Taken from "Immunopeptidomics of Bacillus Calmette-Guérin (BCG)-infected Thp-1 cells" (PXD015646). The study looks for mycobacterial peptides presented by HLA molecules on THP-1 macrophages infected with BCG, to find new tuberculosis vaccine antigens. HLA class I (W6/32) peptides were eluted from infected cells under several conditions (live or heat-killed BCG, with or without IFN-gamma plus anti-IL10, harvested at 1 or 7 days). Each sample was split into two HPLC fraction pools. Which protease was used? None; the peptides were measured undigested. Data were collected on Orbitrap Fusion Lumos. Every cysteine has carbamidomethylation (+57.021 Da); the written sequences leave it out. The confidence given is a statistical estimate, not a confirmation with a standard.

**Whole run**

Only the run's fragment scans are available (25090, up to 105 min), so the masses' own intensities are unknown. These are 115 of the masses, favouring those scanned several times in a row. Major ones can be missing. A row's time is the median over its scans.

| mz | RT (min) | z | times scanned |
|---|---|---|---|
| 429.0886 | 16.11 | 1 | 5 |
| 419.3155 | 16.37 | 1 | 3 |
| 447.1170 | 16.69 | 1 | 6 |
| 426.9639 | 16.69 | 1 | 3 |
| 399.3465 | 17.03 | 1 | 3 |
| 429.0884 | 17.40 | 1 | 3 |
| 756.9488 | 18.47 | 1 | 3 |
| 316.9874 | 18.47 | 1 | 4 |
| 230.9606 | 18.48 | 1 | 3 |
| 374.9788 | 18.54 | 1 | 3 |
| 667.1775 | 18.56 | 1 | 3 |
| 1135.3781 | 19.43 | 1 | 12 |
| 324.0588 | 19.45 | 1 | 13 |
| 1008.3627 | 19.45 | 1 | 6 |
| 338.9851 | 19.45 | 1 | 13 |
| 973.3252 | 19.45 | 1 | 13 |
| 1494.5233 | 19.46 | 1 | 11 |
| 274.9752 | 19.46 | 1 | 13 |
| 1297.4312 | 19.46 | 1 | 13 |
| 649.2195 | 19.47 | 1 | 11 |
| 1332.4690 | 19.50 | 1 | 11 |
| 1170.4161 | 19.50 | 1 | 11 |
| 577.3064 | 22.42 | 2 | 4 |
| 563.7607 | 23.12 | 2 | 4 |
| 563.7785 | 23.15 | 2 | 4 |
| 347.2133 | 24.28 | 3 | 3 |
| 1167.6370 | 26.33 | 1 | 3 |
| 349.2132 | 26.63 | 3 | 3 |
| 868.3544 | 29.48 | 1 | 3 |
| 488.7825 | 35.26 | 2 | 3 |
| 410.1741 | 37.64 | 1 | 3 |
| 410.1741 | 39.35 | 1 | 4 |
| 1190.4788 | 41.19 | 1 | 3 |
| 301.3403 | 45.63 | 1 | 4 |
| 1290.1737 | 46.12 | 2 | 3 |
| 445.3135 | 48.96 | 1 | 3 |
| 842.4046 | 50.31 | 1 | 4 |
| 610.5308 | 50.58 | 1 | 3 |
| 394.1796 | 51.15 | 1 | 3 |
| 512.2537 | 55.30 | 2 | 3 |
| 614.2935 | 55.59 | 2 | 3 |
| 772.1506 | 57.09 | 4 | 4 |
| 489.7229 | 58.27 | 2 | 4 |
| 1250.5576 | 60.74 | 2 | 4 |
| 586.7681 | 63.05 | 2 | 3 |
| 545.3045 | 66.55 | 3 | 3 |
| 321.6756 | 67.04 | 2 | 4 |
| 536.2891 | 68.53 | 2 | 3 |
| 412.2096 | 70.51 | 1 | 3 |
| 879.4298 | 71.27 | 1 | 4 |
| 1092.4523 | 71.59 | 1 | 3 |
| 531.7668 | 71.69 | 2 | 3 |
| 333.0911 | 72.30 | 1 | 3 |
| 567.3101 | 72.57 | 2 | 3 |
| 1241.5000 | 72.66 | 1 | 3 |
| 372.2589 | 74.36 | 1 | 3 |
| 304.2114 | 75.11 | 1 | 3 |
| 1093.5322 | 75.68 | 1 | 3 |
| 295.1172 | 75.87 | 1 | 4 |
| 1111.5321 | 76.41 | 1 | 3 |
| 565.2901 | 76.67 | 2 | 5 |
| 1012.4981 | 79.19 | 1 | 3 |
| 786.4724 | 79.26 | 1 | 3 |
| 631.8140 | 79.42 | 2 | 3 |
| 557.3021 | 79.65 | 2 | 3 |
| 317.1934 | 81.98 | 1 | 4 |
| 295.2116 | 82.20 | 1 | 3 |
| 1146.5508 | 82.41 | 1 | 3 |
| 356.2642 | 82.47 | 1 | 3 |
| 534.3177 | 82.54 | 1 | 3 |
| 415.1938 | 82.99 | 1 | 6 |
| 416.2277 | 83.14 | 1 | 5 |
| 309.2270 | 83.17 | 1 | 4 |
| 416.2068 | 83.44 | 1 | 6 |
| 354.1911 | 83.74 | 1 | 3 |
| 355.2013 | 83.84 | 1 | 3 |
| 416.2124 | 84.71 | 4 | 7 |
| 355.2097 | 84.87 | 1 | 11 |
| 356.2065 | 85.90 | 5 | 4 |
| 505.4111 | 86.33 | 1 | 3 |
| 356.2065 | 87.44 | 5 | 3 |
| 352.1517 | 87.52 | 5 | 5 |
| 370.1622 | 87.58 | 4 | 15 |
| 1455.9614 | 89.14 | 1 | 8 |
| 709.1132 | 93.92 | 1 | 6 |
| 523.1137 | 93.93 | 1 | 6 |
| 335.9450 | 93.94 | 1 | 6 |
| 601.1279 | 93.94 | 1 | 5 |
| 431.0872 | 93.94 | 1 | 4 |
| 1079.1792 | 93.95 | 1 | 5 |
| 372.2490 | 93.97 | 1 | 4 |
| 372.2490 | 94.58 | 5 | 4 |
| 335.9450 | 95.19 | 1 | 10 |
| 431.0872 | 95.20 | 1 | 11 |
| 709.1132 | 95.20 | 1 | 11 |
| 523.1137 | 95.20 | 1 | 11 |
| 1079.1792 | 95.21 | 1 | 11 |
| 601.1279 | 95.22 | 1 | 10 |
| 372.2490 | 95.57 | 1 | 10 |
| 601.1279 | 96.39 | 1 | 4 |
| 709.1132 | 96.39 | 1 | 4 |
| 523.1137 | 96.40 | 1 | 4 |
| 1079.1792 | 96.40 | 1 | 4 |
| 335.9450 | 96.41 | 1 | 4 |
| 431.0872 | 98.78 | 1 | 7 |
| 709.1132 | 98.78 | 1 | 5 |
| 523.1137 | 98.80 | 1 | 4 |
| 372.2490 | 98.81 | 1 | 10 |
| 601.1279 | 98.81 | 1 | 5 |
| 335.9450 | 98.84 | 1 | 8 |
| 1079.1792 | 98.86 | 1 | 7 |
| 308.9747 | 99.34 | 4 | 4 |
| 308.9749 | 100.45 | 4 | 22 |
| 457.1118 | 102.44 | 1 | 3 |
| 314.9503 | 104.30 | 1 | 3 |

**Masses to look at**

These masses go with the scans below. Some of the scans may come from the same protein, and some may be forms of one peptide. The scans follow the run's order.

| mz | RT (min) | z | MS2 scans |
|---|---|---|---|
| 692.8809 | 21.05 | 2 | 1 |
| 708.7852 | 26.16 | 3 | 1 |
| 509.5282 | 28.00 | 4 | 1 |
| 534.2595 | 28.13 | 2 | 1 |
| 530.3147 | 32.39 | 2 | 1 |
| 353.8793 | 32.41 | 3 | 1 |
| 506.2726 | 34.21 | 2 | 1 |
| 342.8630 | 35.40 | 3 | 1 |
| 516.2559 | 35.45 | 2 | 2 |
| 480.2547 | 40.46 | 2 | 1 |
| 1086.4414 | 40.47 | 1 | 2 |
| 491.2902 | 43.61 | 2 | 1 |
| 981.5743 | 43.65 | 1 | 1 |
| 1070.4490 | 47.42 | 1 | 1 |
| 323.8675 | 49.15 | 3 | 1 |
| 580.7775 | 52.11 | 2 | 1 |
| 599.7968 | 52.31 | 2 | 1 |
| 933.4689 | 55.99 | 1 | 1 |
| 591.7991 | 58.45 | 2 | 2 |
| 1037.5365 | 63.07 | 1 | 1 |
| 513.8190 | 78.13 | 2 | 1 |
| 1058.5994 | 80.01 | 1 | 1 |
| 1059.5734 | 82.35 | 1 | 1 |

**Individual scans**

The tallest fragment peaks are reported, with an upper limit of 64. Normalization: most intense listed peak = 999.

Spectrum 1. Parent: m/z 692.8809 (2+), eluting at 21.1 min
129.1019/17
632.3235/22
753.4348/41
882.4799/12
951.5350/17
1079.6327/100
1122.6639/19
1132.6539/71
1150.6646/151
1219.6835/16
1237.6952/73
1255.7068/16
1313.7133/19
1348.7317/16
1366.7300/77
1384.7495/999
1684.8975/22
Rank 1: APKRTQAPTKASE (0.99)
From: Large ribosomal subunit protein eL29 (RPL29, P47914, Homo sapiens)
Fragment assignments: 632.3235 (y6), 753.4348 (b7), 951.5350 (b9), 1079.6327 (b10), 1122.6639 (a11), 1132.6539 (b11-H2O), 1150.6646 (b11), 1219.6835 (b12-H2O), 1237.6952 (b12), 1313.7133 (y12), 1384.7495 (prec)

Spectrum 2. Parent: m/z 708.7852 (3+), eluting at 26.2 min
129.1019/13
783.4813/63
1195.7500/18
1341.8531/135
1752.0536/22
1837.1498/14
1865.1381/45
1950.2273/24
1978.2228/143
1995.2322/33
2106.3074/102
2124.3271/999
Rank 1: AKIKARDLRGKKKEELLK (0.60)
From: Large ribosomal subunit protein uL29 (RPL35, P42766, Homo sapiens), if the peptide is right
Fragment assignments: 129.1019 (y1-H2O), 783.4813 (b7), 1341.8531 (y11), 1752.0536 (b15), 1837.1498 (a16), 1865.1381 (b16), 1950.2273 (a17), 1978.2228 (b17), 2124.3271 (prec)

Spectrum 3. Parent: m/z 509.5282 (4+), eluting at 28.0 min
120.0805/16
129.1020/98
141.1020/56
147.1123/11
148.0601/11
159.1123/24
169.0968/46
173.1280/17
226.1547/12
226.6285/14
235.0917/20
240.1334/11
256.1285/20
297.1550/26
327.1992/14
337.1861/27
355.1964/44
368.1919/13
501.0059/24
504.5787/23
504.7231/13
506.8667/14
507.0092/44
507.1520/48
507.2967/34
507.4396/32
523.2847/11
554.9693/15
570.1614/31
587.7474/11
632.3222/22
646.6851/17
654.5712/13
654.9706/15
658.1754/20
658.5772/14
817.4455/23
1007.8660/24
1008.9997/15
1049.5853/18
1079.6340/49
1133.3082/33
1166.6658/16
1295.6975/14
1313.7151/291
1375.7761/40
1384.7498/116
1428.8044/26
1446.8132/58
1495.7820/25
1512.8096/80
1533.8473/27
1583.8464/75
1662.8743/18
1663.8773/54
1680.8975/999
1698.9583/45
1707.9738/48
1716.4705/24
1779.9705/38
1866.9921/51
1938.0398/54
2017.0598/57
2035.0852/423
Rank 1: PASVPAQAPKRTQAPTKASE (0.99)
From: Large ribosomal subunit protein eL29 (RPL29, P47914, Homo sapiens)
Fragment assignments: 141.1020 (a2), 148.0601 (y1), 169.0968 (b2), 226.1547 (int(PK)), 235.0917 (y2), 256.1285 (b3), 297.1550 (int(PAQ)), 327.1992 (a4), 337.1861 (b4-H2O), 355.1964 (b4), 368.1919 (int(PAQA)), 523.2847 (b6), 632.3222 (y6), 646.6851 (y19^3+), 1295.6975 (y12-H2O), 1313.7151 (y12), 1384.7498 (y13), 1495.7820 (y14-NH3), 1512.8096 (y14), 1583.8464 (y15), 1662.8743 (y16-H2O), 1663.8773 (y16-NH3), 1680.8975 (y16), 1779.9705 (y17), 1866.9921 (y18), 1938.0398 (y19), 2035.0852 (prec)

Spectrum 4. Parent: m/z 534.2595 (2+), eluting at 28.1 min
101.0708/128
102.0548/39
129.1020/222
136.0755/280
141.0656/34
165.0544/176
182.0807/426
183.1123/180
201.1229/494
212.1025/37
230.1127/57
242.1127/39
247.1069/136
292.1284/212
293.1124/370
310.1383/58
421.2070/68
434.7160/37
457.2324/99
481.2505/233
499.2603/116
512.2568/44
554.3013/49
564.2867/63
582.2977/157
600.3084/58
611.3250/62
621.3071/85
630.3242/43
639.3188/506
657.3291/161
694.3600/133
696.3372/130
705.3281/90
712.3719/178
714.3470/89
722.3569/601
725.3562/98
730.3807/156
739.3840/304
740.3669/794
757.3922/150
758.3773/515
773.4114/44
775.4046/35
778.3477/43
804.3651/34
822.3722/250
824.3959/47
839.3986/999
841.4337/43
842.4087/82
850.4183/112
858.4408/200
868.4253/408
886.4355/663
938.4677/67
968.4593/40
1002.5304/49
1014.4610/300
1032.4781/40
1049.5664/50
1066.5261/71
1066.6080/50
Rank 1: EVNRTGTQY (0.99)
From: Serpin B8 (SERPINB8, P50452, Homo sapiens)
Fragment assignments: 101.0708 (imm Q), 102.0548 (a1), 136.0755 (imm Y), 182.0807 (y1), 201.1229 (a2), 212.1025 (int(TQ-H2O)), 230.1127 (int(TQ)), 292.1284 (y2-H2O), 293.1124 (y2-NH3), 310.1383 (y2), 434.7160 (b8-H2O^2+), 481.2505 (b4-H2O), 499.2603 (b4), 582.2977 (b5-H2O), 600.3084 (b5), 639.3188 (b6-H2O), 657.3291 (b6), 725.3562 (y6), 730.3807 (a7), 740.3669 (b7-H2O), 758.3773 (b7), 822.3722 (y7-NH3), 839.3986 (y7), 858.4408 (a8), 868.4253 (b8-H2O), 886.4355 (b8), 938.4677 (y8)

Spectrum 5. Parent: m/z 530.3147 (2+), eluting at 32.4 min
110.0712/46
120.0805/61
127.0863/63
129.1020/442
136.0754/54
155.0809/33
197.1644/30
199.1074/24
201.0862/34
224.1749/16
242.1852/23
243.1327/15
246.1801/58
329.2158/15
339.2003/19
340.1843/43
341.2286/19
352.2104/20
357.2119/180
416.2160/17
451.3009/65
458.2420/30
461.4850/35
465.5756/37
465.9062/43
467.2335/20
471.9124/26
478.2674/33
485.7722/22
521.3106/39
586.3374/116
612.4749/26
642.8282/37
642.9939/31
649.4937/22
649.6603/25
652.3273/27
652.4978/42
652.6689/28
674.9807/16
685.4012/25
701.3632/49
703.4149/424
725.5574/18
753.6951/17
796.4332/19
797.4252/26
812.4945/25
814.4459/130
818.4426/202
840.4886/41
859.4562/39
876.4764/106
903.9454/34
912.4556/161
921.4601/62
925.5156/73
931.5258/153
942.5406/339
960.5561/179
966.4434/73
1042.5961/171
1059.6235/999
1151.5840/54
Rank 1: KLDPKTMKV (0.99)
From: Cell division cycle and apoptosis regulator protein 1 (CCAR1, Q8IX12, Homo sapiens)
Fragment assignments: 224.1749 (b2-H2O), 242.1852 (b2), 246.1801 (y2), 329.2158 (a3), 339.2003 (b3-H2O), 340.1843 (b3-NH3), 352.2104 (y6^2+), 357.2119 (b3), 458.2420 (int(PKTM)), 478.2674 (y4), 521.3106 (prec-H2O^2+), 586.3374 (int(PKTMK)), 685.4012 (y6-H2O), 703.4149 (y6), 796.4332 (b7-H2O), 797.4252 (b7-NH3), 814.4459 (b7), 818.4426 (y7), 925.5156 (b8-NH3), 931.5258 (y8), 942.5406 (b8), 1059.6235 (prec)

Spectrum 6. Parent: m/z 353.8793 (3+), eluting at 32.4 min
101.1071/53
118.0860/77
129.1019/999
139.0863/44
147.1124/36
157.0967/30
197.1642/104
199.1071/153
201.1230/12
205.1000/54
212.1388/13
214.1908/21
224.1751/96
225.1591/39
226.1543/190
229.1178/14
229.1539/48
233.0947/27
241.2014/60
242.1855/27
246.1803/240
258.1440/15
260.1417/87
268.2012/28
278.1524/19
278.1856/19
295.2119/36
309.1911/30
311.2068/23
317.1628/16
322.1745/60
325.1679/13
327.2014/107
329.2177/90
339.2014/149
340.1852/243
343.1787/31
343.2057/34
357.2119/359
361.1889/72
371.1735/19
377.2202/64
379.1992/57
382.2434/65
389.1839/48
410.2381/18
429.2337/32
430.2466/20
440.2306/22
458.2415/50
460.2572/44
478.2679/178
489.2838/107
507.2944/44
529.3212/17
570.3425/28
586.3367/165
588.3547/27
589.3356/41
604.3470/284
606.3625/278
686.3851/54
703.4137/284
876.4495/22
The same neutral mass as scan 5, at another charge and at about the same time. The peaks in common include scan 5's b2, b3, y2, y4 and y6.
Rank 1: KLDPKTMKV (0.99)
From: Cell division cycle and apoptosis regulator protein 1 (CCAR1, Q8IX12, Homo sapiens)
Fragment assignments: 101.1071 (a1), 118.0860 (y1), 201.1230 (int(LD-CO)), 205.1000 (int(TM-CO)), 214.1908 (a2), 224.1751 (b2-H2O), 225.1591 (b2-NH3), 226.1543 (int(PK)), 229.1178 (int(LD)), 229.1539 (y2-NH3), 233.0947 (int(TM)), 242.1855 (b2), 246.1803 (y2), 260.1417 (int(MK)), 309.1911 (int(PKT-H2O)), 327.2014 (int(PKT)), 329.2177 (a3), 339.2014 (b3-H2O), 340.1852 (b3-NH3), 343.1787 (int(KTM-H2O)), 343.2057 (y6-H2O^2+), 357.2119 (b3), 361.1889 (int(KTM)), 377.2202 (y3), 458.2415 (int(PKTM)), 460.2572 (y4-H2O), 478.2679 (y4), 489.2838 (int(KTMK)), 586.3367 (int(PKTMK)), 588.3547 (y5-H2O), 589.3356 (y5-NH3), 606.3625 (y5), 686.3851 (y6-NH3), 703.4137 (y6)

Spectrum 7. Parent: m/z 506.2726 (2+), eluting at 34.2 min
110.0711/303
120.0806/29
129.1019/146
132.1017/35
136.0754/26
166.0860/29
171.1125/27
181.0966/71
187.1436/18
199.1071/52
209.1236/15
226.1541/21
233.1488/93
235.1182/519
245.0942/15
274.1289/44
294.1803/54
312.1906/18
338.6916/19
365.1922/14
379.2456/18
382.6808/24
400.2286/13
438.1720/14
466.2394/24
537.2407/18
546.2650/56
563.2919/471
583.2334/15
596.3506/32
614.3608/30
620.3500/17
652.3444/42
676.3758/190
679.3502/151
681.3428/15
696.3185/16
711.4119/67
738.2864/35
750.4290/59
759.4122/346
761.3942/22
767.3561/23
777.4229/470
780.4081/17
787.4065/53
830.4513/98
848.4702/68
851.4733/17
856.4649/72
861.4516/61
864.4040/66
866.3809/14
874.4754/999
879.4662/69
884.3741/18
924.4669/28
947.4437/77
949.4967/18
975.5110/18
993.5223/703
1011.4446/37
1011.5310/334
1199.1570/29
Rank 1: HPTLPAGRY (0.99)
From: Cell cycle control protein 50A (TMEM30A, Q9NV96, Homo sapiens)
Fragment assignments: 110.0711 (imm H), 136.0754 (imm Y), 171.1125 (int(PT-CO)), 181.0966 (int(PT-H2O)), 199.1071 (int(PT)), 235.1182 (b2), 294.1803 (int(PTL-H2O)), 312.1906 (int(PTL)), 338.6916 (y6^2+), 466.2394 (y4), 546.2650 (y5-NH3), 563.2919 (y5), 676.3758 (y6), 759.4122 (y7-H2O), 777.4229 (y7), 856.4649 (y8-H2O), 874.4754 (y8), 1011.5310 (prec)

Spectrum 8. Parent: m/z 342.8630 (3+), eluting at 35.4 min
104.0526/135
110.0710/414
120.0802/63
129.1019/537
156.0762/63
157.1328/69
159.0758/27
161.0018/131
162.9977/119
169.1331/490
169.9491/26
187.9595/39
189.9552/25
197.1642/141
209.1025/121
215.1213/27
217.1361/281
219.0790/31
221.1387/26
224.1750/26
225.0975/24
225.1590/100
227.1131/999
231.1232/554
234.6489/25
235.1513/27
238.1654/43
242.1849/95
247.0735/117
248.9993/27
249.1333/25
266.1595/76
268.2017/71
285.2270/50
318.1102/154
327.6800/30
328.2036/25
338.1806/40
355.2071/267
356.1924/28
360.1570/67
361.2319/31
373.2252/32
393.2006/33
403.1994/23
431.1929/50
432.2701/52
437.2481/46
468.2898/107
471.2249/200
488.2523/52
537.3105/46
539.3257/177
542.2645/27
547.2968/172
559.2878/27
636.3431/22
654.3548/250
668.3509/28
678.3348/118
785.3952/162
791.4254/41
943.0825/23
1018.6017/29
Rank 1: KLMDALKHA (0.99)
From: Vacuolar protein sorting-associated protein 35 (VPS35, Q96QK1, Homo sapiens)
Fragment assignments: 104.0526 (imm M), 110.0710 (imm H), 209.1025 (y2-H2O), 219.0790 (int(MD-CO)), 224.1750 (b2-H2O), 225.1590 (b2-NH3), 227.1131 (y2), 234.6489 (y4^2+), 238.1654 (int(KH-CO)), 242.1849 (b2), 247.0735 (int(MD)), 266.1595 (int(KH)), 318.1102 (int(MDA)), 327.6800 (y6^2+), 338.1806 (y3-NH3), 355.2071 (y3), 360.1570 (int(LMD)), 373.2252 (b3), 393.2006 (y7^2+), 431.1929 (int(LMDA)), 468.2898 (y4), 471.2249 (b4-NH3), 488.2523 (b4), 539.3257 (y5), 542.2645 (b5-NH3), 559.2878 (b5), 636.3431 (y6-H2O), 654.3548 (y6), 785.3952 (y7)

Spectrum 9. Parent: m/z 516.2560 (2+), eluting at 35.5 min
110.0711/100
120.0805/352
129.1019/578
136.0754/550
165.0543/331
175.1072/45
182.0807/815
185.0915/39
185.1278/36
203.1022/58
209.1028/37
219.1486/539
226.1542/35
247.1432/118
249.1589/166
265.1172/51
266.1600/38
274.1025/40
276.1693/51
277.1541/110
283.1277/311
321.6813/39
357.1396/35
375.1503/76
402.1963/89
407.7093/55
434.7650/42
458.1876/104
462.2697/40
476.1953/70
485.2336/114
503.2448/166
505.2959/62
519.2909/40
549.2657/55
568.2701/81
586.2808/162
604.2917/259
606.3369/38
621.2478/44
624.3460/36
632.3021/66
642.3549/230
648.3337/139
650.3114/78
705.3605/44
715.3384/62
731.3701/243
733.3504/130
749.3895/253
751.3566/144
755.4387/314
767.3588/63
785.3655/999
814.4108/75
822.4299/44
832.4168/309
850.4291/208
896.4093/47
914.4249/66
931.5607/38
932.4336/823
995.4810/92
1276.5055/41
Rank 1: VFKSGETTY (0.99)
From: E3 ubiquitin-protein ligase UBR1 (UBR1, Q8IWV7, Homo sapiens)
Fragment assignments: 120.0805 (imm F), 136.0754 (imm Y), 175.1072 (int(TT-CO)), 182.0807 (y1), 185.0915 (int(TT-H2O)), 203.1022 (int(TT)), 219.1486 (a2), 247.1432 (b2), 265.1172 (y2-H2O), 274.1025 (int(SGE)), 276.1693 (int(FK)), 283.1277 (y2), 375.1503 (int(SGET)), 402.1963 (int(KSGE)), 462.2697 (b4), 519.2909 (b5), 648.3337 (b6), 731.3701 (b7-H2O), 767.3588 (y7-H2O), 785.3655 (y7), 822.4299 (a8), 832.4168 (b8-H2O), 850.4291 (b8), 914.4249 (y8-H2O), 932.4336 (y8)

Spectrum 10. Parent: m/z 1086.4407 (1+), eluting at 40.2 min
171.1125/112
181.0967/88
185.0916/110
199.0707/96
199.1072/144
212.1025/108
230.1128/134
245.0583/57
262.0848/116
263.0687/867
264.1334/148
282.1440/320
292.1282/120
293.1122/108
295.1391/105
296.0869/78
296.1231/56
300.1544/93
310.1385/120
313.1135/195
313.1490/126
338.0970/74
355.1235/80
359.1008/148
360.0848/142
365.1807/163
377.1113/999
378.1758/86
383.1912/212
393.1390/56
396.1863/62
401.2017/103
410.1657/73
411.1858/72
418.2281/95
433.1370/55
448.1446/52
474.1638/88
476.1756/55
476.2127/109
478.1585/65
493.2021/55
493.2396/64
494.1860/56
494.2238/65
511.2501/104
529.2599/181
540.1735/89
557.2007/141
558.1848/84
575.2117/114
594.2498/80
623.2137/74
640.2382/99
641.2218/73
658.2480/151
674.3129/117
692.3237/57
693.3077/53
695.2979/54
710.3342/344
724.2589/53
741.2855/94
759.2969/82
Rank 1: M(ox)DNPTTTQY (0.99)
From: Dynein light chain roadblock-type 1 (DYNLRB1, Q9NP97, Homo sapiens)
Fragment assignments: 199.0707 (b2-CH4SO), 263.0687 (b2), 282.1440 (int(PTT-H2O)), 292.1282 (y2-H2O), 295.1391 (int(NPT-H2O)), 300.1544 (int(PTT)), 310.1385 (y2), 313.1135 (b3-CH4SO), 313.1490 (int(NPT)), 377.1113 (b3), 401.2017 (int(PTTT)), 410.1657 (b4-CH4SO), 411.1858 (y3), 474.1638 (b4), 494.2238 (y4-H2O), 529.2599 (int(PTTTQ)), 557.2007 (b5-H2O), 558.1848 (b5-NH3), 575.2117 (b5), 658.2480 (b6-H2O), 692.3237 (y6-H2O), 693.3077 (y6-NH3), 710.3342 (y6), 759.2969 (b7-H2O)

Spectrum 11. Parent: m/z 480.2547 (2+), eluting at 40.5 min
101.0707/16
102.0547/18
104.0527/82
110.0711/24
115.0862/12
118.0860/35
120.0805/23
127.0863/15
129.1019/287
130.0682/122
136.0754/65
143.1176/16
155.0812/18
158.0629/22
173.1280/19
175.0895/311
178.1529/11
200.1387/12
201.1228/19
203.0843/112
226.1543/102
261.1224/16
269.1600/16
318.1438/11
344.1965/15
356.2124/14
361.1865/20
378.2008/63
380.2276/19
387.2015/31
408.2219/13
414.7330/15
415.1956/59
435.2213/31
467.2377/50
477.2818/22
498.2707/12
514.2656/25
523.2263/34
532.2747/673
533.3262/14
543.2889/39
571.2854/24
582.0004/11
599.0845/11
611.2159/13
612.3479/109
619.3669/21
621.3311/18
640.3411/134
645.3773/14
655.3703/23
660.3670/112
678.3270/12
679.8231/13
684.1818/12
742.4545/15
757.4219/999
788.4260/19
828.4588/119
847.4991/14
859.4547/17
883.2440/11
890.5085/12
Rank 1: MAPKPGPYV (0.99)
From: Adenylyl cyclase-associated protein 1 (CAP1, Q01518, Homo sapiens)
Fragment assignments: 104.0527 (imm M), 118.0860 (y1), 127.0863 (int(PG-CO)), 136.0754 (imm Y), 155.0812 (int(PG)), 175.0895 (a2), 203.0843 (b2), 226.1543 (int(PK)), 261.1224 (int(PY)), 318.1438 (int(GPY)), 378.2008 (y3), 380.2276 (int(PKPG)), 414.7330 (y8^2+), 415.1956 (int(PGPY)), 435.2213 (y4), 477.2818 (int(PKPGP)), 532.2747 (y5), 640.3411 (int(PKPGPY)), 660.3670 (y6), 757.4219 (y7), 828.4588 (y8)

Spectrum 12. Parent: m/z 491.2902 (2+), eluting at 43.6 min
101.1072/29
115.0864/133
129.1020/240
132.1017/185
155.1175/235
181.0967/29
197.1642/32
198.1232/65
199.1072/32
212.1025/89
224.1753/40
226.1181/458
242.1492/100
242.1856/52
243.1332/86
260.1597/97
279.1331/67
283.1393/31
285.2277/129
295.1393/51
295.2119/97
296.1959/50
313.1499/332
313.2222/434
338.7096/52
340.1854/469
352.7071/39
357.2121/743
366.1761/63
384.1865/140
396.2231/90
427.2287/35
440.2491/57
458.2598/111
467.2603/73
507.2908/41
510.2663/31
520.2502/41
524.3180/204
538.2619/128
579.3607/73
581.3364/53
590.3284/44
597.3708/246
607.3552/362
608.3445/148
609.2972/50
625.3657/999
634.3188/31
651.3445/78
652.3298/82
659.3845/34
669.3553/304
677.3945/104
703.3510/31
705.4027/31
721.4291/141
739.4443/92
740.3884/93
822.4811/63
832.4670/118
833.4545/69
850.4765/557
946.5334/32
Rank 1: KIAPNTPQL (0.99)
From: BOS complex subunit NOMO1 (NOMO1, Q15155, Homo sapiens) (or a close relative)
Fragment assignments: 101.1072 (a1), 132.1017 (y1), 181.0967 (int(TP-H2O)), 198.1232 (int(PQ-CO)), 199.1072 (int(TP)), 212.1025 (int(PN)), 224.1753 (b2-H2O), 226.1181 (int(PQ)), 242.1492 (y2-H2O), 242.1856 (b2), 243.1332 (y2-NH3), 260.1597 (y2), 283.1393 (int(APN)), 285.2277 (a3), 295.1393 (int(PNT-H2O)), 295.2119 (b3-H2O), 296.1959 (b3-NH3), 313.1499 (int(PNT)), 313.2222 (b3), 340.1854 (y3-NH3), 352.7071 (b7-H2O^2+), 357.2121 (y3), 384.1865 (int(APNT)), 396.2231 (int(IAPN)), 440.2491 (y4-H2O), 458.2598 (y4), 507.2908 (b5-NH3), 524.3180 (b5), 538.2619 (int(PNTPQ)), 597.3708 (a6), 607.3552 (b6-H2O), 608.3445 (b6-NH3), 625.3657 (b6), 651.3445 (y6-H2O), 652.3298 (y6-NH3), 669.3553 (y6), 740.3884 (y7), 822.4811 (a8), 832.4670 (b8-H2O), 833.4545 (b8-NH3), 850.4765 (b8)

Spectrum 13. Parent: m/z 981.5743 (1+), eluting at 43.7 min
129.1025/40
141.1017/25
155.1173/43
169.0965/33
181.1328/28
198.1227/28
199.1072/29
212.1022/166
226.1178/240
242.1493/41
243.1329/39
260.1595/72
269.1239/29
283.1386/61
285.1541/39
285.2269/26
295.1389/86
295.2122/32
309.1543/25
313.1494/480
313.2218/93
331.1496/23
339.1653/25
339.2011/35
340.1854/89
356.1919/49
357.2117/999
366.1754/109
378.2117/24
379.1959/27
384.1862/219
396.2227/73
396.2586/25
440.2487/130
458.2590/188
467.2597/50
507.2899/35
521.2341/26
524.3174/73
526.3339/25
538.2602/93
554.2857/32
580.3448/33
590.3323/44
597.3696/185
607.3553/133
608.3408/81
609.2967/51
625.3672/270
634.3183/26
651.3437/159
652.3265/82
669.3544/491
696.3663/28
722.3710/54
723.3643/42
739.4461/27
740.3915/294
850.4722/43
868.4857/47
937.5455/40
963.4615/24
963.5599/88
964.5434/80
Same neutral mass as scan 12, in a different charge state and at about the same time. Shared peaks include scan 12's b5, b6, b8, y2, y3, y4, y6 and y7.
Rank 1: KIAPNTPQL (0.99)
From: BOS complex subunit NOMO1 (NOMO1, Q15155, Homo sapiens) (or a close relative)
Fragment assignments: 141.1017 (int(AP-CO)), 169.0965 (int(AP)), 198.1227 (int(PQ-CO)), 199.1072 (int(TP)), 212.1022 (int(PN)), 226.1178 (int(PQ)), 242.1493 (y2-H2O), 260.1595 (y2), 283.1386 (int(APN)), 285.2269 (a3), 295.1389 (int(PNT-H2O)), 313.1494 (int(PNT)), 313.2218 (b3), 339.2011 (y3-H2O), 357.2117 (y3), 384.1862 (int(APNT)), 396.2227 (int(IAPN)), 440.2487 (y4-H2O), 458.2590 (y4), 507.2899 (b5-NH3), 524.3174 (b5), 538.2602 (int(PNTPQ)), 554.2857 (y5-H2O), 597.3696 (a6), 607.3553 (b6-H2O), 608.3408 (b6-NH3), 625.3672 (b6), 651.3437 (y6-H2O), 652.3265 (y6-NH3), 669.3544 (y6), 723.3643 (y7-NH3), 740.3915 (y7), 850.4722 (b8), 963.5599 (prec-H2O), 964.5434 (prec-NH3)

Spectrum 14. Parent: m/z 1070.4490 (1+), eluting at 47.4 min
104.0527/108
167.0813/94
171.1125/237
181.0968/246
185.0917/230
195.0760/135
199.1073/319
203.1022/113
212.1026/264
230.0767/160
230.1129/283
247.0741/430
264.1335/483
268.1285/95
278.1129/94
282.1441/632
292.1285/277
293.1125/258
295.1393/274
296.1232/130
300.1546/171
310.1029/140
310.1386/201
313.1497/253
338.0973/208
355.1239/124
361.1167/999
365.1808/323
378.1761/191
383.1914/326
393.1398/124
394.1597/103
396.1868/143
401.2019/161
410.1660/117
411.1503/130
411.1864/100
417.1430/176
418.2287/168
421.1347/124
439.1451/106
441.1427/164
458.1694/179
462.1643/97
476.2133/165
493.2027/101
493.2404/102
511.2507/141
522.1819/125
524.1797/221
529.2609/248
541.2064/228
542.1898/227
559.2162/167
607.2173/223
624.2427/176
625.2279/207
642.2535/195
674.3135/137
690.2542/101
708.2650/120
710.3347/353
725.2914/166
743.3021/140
Against scan 10, the neutral mass is about 15.99 Da lighter. Recurring here: scan 10's y2, y3 and y6. Moved by the same mass: scan 10's b2 to 247.0741, b3 to 361.1167, b4 to 458.1694, b5 to 559.2162.
Rank 1: MDNPTTTQY (0.99)
From: Dynein light chain roadblock-type 1 (DYNLRB1, Q9NP97, Homo sapiens)
Fragment assignments: 104.0527 (imm M), 247.0741 (b2), 282.1441 (int(PTT-H2O)), 292.1285 (y2-H2O), 295.1393 (int(NPT-H2O)), 300.1546 (int(PTT)), 310.1386 (y2), 313.1497 (int(NPT)), 361.1167 (b3), 401.2019 (int(PTTT)), 411.1864 (y3), 441.1427 (b4-NH3), 458.1694 (b4), 529.2609 (int(PTTTQ)), 541.2064 (b5-H2O), 542.1898 (b5-NH3), 559.2162 (b5), 642.2535 (b6-H2O), 710.3347 (y6), 743.3021 (b7-H2O)

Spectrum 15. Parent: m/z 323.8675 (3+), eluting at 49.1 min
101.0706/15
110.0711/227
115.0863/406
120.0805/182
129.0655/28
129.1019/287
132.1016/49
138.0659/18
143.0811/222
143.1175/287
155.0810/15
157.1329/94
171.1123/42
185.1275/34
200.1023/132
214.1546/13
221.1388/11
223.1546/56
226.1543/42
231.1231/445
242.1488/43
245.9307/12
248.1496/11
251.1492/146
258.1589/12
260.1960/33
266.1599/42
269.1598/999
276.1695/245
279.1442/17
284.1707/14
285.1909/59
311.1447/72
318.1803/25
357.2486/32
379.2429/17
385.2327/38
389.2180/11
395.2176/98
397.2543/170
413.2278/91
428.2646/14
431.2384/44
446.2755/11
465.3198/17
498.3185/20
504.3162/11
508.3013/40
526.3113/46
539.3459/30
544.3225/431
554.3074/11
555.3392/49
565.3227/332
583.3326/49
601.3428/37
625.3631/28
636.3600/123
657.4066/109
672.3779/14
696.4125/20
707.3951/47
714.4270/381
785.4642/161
Rank 1: IAAGIFKHL (0.90)
From: BRO1 domain-containing protein BROX (BROX, Q5VW32, Homo sapiens)
Fragment assignments: 101.0706 (int(AG-CO)), 110.0711 (imm H), 115.0863 (int(AA-CO)), 120.0805 (imm F), 129.0655 (int(AG)), 132.1016 (y1), 143.0811 (int(AA)), 143.1175 (int(GI-CO)), 157.1329 (a2), 171.1123 (int(GI)), 185.1275 (b2), 200.1023 (int(AAG)), 242.1488 (int(AGI)), 251.1492 (y2-H2O), 266.1599 (int(KH)), 269.1598 (y2), 276.1695 (int(FK)), 318.1803 (int(GIF)), 379.2429 (y3-H2O), 389.2180 (int(AGIF)), 397.2543 (y3), 413.2278 (int(FKH)), 446.2755 (int(GIFK)), 526.3113 (y4-H2O), 544.3225 (y4), 657.4066 (y5), 714.4270 (y6), 785.4642 (y7)

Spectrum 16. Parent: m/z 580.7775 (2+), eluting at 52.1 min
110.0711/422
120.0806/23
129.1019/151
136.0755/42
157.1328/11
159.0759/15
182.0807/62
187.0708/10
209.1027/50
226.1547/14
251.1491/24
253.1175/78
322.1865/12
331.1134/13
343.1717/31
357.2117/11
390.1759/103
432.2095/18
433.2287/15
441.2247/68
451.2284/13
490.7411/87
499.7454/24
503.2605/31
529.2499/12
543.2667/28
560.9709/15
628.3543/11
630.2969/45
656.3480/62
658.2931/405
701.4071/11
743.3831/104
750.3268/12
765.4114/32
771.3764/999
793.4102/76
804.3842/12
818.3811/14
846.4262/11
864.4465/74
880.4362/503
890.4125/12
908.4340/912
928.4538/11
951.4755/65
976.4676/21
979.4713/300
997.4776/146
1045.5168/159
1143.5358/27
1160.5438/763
Rank 1: DARWEIHAY (0.99)
From: Serine/threonine-protein kinase D3 (PRKD3, O94806, Homo sapiens)
Fragment assignments: 110.0711 (imm H), 136.0755 (imm Y), 159.0759 (a2), 182.0807 (y1), 187.0708 (b2), 209.1027 (int(HA)), 251.1491 (int(IH)), 253.1175 (y2), 322.1865 (int(IHA)), 343.1717 (b3), 390.1759 (y3), 451.2284 (int(EIHA)), 503.2605 (y4), 529.2499 (b4), 543.2667 (int(ARWE)), 630.2969 (a5), 658.2931 (b5), 743.3831 (a6), 771.3764 (b6), 818.3811 (y6), 880.4362 (a7), 908.4340 (b7), 951.4755 (a8), 979.4713 (b8), 1045.5168 (y8), 1160.5438 (prec)

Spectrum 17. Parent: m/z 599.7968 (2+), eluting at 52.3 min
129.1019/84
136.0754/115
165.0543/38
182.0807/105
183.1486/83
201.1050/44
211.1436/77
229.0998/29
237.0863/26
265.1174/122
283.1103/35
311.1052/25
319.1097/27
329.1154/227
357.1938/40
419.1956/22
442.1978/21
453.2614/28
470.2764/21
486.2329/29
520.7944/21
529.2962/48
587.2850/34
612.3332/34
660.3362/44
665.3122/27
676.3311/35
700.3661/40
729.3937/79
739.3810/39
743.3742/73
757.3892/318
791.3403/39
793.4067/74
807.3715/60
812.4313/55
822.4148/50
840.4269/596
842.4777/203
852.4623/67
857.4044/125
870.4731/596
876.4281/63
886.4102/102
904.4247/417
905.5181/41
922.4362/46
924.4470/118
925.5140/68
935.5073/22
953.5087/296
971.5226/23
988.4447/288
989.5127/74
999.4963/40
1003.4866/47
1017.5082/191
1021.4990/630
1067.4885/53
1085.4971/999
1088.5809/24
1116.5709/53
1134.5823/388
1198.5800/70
Rank 1: LPMKETGLM(ox)Y (0.99)
From: DNA-dependent protein kinase catalytic subunit (PRKDC, P78527, Homo sapiens)
Fragment assignments: 136.0754 (imm Y), 182.0807 (y1), 183.1486 (a2), 201.1050 (int(PM-CO)), 211.1436 (b2), 229.0998 (int(PM)), 265.1174 (y2-CH4SO), 311.1052 (y2-H2O), 329.1154 (y2), 357.1938 (int(PMK)), 419.1956 (int(TGLM(ox))), 442.1978 (y3), 470.2764 (b4), 486.2329 (int(PMKE)), 587.2850 (int(PMKET)), 665.3122 (y6-CH4SO), 700.3661 (b6), 729.3937 (a7), 739.3810 (b7-H2O), 757.3892 (b7), 793.4067 (y7-CH4SO), 842.4777 (a8), 852.4623 (b8-H2O), 857.4044 (y7), 870.4731 (b8), 924.4470 (y8-CH4SO), 953.5087 (b9-CH4SO), 988.4447 (y8), 989.5127 (a9), 999.4963 (b9-H2O), 1017.5082 (b9), 1021.4990 (y9-CH4SO), 1067.4885 (y9-H2O), 1085.4971 (y9), 1198.5800 (prec)

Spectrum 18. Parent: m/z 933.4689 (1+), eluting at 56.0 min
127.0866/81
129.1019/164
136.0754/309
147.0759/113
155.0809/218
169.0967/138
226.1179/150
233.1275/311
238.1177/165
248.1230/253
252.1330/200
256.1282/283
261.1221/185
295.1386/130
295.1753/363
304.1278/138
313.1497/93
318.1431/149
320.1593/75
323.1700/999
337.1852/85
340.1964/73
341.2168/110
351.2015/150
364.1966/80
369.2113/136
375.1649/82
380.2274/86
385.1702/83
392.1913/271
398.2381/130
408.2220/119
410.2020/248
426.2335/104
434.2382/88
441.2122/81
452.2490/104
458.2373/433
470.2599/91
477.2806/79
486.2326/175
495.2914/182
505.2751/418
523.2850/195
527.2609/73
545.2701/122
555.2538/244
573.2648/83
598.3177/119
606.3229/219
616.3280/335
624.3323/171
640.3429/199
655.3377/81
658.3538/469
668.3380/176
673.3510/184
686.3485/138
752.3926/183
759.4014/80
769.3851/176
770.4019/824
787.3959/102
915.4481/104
Rank 1: YPGPASLTQ (0.99)
From: Cytoplasmic dynein 1 heavy chain 1 (DYNC1H1, Q14204, Homo sapiens)
Fragment assignments: 136.0754 (imm Y), 147.0759 (y1), 226.1179 (int(GPA)), 233.1275 (a2), 238.1177 (int(PAS-H2O)), 248.1230 (y2), 252.1330 (int(PGP)), 256.1282 (int(PAS)), 261.1221 (b2), 313.1497 (int(GPAS)), 318.1431 (b3), 323.1700 (int(PGPA)), 369.2113 (int(PASL)), 410.2020 (int(PGPAS)), 458.2373 (a5), 470.2599 (int(PASLT)), 486.2326 (b5), 523.2850 (int(PGPASL)), 545.2701 (a6), 555.2538 (b6-H2O), 573.2648 (b6), 598.3177 (y6-H2O), 616.3280 (y6), 655.3377 (y7-H2O), 658.3538 (a7), 668.3380 (b7-H2O), 673.3510 (y7), 686.3485 (b7), 752.3926 (y8-H2O), 759.4014 (a8), 769.3851 (b8-H2O), 770.4019 (y8), 787.3959 (b8), 915.4481 (prec-H2O)

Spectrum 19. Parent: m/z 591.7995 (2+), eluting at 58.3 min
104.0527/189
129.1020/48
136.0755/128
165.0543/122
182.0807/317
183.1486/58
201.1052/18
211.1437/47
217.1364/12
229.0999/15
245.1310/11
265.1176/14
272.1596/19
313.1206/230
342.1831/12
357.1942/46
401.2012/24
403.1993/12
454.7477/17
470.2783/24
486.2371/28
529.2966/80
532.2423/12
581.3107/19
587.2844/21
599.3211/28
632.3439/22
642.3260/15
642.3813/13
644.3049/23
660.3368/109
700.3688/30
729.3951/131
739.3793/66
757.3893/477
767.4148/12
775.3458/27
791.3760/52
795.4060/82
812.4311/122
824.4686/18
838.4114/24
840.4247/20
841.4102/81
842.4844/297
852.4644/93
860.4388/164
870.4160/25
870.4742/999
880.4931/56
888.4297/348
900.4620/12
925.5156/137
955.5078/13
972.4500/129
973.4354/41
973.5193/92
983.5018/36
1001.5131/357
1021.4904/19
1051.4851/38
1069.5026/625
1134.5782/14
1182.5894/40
Compared with scan 17, this peptide measures about 15.99 Da lighter. Recurring here: scan 17's b2, b4, b6, b7, b8 and y1. Shifted by that mass: scan 17's b9 to 1001.5131, y2 to 313.1206, y7 to 841.4102, y8 to 972.4500, y9 to 1069.5026.
Rank 1: LPMKETGLMY (0.99)
From: DNA-dependent protein kinase catalytic subunit (PRKDC, P78527, Homo sapiens)
Fragment assignments: 104.0527 (imm M), 136.0755 (imm Y), 182.0807 (y1), 183.1486 (a2), 201.1052 (int(PM-CO)), 211.1437 (b2), 217.1364 (int(LM-CO)), 229.0999 (int(PM)), 245.1310 (int(LM)), 272.1596 (int(TGL)), 313.1206 (y2), 342.1831 (b3), 357.1942 (int(PMK)), 401.2012 (int(ETGL)), 403.1993 (int(TGLM)), 470.2783 (b4), 486.2371 (int(PMKE)), 581.3107 (b5-H2O), 587.2844 (int(PMKET)), 599.3211 (b5), 644.3049 (int(PMKETG)), 700.3688 (b6), 729.3951 (a7), 739.3793 (b7-H2O), 757.3893 (b7), 841.4102 (y7), 852.4644 (b8-H2O), 870.4742 (b8), 972.4500 (y8), 973.5193 (a9), 983.5018 (b9-H2O), 1001.5131 (b9), 1051.4851 (y9-H2O), 1069.5026 (y9), 1182.5894 (prec)

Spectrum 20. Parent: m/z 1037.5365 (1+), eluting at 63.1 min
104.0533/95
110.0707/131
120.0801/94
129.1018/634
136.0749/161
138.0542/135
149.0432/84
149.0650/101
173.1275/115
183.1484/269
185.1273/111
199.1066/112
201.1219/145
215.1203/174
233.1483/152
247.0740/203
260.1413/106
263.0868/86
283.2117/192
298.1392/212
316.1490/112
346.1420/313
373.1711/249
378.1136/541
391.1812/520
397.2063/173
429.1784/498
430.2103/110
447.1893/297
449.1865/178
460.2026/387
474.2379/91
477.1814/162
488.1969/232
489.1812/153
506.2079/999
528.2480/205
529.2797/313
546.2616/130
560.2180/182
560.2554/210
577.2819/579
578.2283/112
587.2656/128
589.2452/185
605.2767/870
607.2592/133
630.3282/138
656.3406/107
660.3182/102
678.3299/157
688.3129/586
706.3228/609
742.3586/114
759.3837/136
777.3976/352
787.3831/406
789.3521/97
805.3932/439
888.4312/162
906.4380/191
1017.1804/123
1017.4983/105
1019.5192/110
Rank 1: KMMDVTVTI (0.99)
From: BOS complex subunit NOMO1 (NOMO1, Q15155, Homo sapiens) (or a close relative)
Fragment assignments: 104.0533 (imm M), 233.1483 (y2), 260.1413 (b2), 298.1392 (int(DVT-H2O)), 316.1490 (int(DVT)), 346.1420 (int(MDV)), 378.1136 (int(MMD)), 391.1812 (b3), 447.1893 (int(MDVT)), 477.1814 (int(MMDV)), 488.1969 (b4-H2O), 489.1812 (b4-NH3), 506.2079 (b4), 577.2819 (a5), 587.2656 (b5-H2O), 605.2767 (b5), 678.3299 (a6), 688.3129 (b6-H2O), 706.3228 (b6), 777.3976 (a7), 787.3831 (b7-H2O), 805.3932 (b7), 888.4312 (b8-H2O), 906.4380 (b8), 1019.5192 (prec-H2O)

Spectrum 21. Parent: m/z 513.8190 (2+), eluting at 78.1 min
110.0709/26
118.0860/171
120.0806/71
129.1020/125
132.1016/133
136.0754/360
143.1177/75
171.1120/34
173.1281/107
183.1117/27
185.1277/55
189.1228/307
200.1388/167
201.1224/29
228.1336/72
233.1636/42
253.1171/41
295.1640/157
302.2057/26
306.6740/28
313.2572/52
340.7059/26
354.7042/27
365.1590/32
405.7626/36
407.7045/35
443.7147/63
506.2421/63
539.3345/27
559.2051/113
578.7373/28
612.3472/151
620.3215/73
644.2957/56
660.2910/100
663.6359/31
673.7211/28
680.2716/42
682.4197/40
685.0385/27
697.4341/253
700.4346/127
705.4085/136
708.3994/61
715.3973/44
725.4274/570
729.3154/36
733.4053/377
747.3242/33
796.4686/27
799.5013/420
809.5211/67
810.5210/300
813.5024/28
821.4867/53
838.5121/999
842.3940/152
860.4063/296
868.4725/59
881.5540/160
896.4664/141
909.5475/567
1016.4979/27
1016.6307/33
Rank 1: NLVRELLAV (0.99)
From: Phosphoserine aminotransferase (PSAT1, Q9Y617, Homo sapiens)
Fragment assignments: 118.0860 (y1), 171.1120 (y2-H2O), 185.1277 (int(LA)), 189.1228 (y2), 200.1388 (a2), 228.1336 (b2), 302.2057 (y3), 306.6740 (b5^2+), 354.7042 (b6-NH3^2+), 612.3472 (b5), 682.4197 (y6-H2O), 697.4341 (a6), 700.4346 (y6), 708.3994 (b6-NH3), 725.4274 (b6), 799.5013 (y7), 810.5210 (a7), 821.4867 (b7-NH3), 838.5121 (b7), 881.5540 (a8), 909.5475 (b8)

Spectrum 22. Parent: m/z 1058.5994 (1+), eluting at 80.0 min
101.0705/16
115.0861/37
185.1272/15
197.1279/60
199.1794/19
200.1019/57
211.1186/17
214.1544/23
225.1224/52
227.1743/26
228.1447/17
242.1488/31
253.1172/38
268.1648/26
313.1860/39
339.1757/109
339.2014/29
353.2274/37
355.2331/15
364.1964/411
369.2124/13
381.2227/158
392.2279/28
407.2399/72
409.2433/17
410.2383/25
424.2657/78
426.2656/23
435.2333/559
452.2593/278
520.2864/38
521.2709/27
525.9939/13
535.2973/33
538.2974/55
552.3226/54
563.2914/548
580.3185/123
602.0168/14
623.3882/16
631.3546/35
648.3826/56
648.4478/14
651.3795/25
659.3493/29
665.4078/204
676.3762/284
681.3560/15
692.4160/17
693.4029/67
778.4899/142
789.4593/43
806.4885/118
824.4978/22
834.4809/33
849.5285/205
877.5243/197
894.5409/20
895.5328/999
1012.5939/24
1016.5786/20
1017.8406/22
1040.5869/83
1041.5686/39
Rank 1: (pyro)-QLRAQILAY (0.99)
From: SWI/SNF-related matrix-associated actin-dependent regulator of chromatin subfamily A member 2 (SMARCA2, P51531, Homo sapiens)
Fragment assignments: 101.0705 (imm Q), 185.1272 (int(LA)), 197.1279 (a2), 199.1794 (int(IL-CO)), 200.1019 (int(AQ)), 214.1544 (int(QI-CO)), 225.1224 (b2), 227.1743 (int(IL)), 228.1447 (int(RA)), 242.1488 (int(QI)), 253.1172 (y2), 313.1860 (int(AQI)), 353.2274 (a3), 355.2331 (int(QIL)), 381.2227 (b3), 424.2657 (a4), 435.2333 (b4-NH3), 452.2593 (b4), 552.3226 (a5), 563.2914 (b5-NH3), 580.3185 (b5), 665.4078 (a6), 676.3762 (b6-NH3), 693.4029 (b6), 778.4899 (a7), 789.4593 (b7-NH3), 806.4885 (b7), 834.4809 (y7), 849.5285 (a8), 877.5243 (b8), 1040.5869 (prec-H2O), 1041.5686 (prec-NH3)

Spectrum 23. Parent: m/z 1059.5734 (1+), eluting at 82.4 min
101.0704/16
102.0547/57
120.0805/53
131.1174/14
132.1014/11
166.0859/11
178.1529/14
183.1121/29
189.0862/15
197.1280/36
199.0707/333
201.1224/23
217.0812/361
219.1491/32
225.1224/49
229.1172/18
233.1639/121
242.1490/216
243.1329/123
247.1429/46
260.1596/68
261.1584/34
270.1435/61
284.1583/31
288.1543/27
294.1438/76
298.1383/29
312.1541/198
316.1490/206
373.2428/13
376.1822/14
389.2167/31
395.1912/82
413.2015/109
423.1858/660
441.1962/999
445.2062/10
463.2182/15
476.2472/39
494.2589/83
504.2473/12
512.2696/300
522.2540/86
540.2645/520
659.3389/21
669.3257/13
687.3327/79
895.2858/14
Rank 1: (pyro)-QLSEVFIQL (0.99)
From: SWI/SNF-related matrix-associated actin-dependent regulator of chromatin subfamily A member 2 (SMARCA2, P51531, Homo sapiens) (or a close relative)
Fragment assignments: 101.0704 (imm Q), 102.0547 (imm E), 120.0805 (imm F), 132.1014 (y1), 183.1121 (int(LS-H2O)), 189.0862 (int(SE-CO)), 197.1280 (a2), 199.0707 (int(SE-H2O)), 201.1224 (int(LS)), 217.0812 (int(SE)), 219.1491 (int(VF-CO)), 225.1224 (b2), 229.1172 (int(EV)), 233.1639 (int(FI-CO)), 242.1490 (y2-H2O), 247.1429 (int(VF)), 260.1596 (y2), 261.1584 (int(FI)), 284.1583 (a3), 298.1383 (int(SEV-H2O)), 312.1541 (b3), 316.1490 (int(SEV)), 373.2428 (y3), 376.1822 (int(EVF)), 389.2167 (int(FIQ)), 413.2015 (a4), 423.1858 (b4-H2O), 441.1962 (b4), 463.2182 (int(SEVF)), 512.2696 (a5), 522.2540 (b5-H2O), 540.2645 (b5), 659.3389 (a6), 669.3257 (b6-H2O), 687.3327 (b6)

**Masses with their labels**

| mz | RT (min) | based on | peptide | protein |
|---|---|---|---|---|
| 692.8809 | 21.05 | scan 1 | APKRTQAPTKASE | RPL29 |
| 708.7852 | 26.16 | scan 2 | AKIKARDLRGKKKEELLK (uncertain) | RPL35, if the peptide is right |
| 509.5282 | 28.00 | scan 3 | PASVPAQAPKRTQAPTKASE | RPL29 |
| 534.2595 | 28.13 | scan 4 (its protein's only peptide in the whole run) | EVNRTGTQY | SERPINB8 (rests on one peptide) |
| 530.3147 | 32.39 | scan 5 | KLDPKTMKV | CCAR1 |
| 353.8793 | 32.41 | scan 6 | KLDPKTMKV | CCAR1 |
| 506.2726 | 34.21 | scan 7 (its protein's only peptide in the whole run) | HPTLPAGRY | TMEM30A (rests on one peptide) |
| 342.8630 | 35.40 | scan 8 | KLMDALKHA | VPS35 |
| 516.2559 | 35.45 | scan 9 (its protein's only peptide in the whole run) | VFKSGETTY | UBR1 (rests on one peptide) |
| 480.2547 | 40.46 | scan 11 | MAPKPGPYV | CAP1 |
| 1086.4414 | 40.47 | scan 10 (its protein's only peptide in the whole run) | M(ox)DNPTTTQY | DYNLRB1 (rests on one peptide) |
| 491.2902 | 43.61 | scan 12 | KIAPNTPQL | NOMO1 (or a close relative) |
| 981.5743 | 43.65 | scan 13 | KIAPNTPQL | NOMO1 (or a close relative) |
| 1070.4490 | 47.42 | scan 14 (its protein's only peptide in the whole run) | MDNPTTTQY | DYNLRB1 (rests on one peptide) |
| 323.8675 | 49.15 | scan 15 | IAAGIFKHL | BROX |
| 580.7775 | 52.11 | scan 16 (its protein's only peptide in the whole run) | DARWEIHAY | PRKD3 (rests on one peptide) |
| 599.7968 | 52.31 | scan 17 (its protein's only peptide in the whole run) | LPMKETGLM(ox)Y | PRKDC (rests on one peptide) |
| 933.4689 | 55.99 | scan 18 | YPGPASLTQ | DYNC1H1 |
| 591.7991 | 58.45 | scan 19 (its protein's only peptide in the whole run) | LPMKETGLMY | PRKDC (rests on one peptide) |
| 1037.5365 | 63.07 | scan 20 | KMMDVTVTI | NOMO1 (or a close relative) |
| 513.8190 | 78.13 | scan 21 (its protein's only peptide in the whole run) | NLVRELLAV | PSAT1 (rests on one peptide) |
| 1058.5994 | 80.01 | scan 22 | (pyro)-QLRAQILAY | SMARCA2 |
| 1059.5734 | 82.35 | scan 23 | (pyro)-QLSEVFIQL | SMARCA2 (or a close relative) |

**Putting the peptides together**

- Scans 1 and 3: 2 peptides of Large ribosomal subunit protein eL29 (RPL29, P47914, Homo sapiens). These scans cover residues 140-159 of its 159 residues.
- Scans 12, 13 and 20: 2 peptides of BOS complex subunit NOMO1 (NOMO1, Q15155, Homo sapiens). These scans cover residues 392-400 and 676-684 of its 1222 residues. Each could also come from a close relative.
- Scans 22 and 23: 2 peptides of SWI/SNF-related matrix-associated actin-dependent regulator of chromatin subfamily A member 2 (SMARCA2, P51531, Homo sapiens). These scans cover residues 181-189 and 1422-1430 of its 1590 residues. 1 of the peptides could also come from a close relative.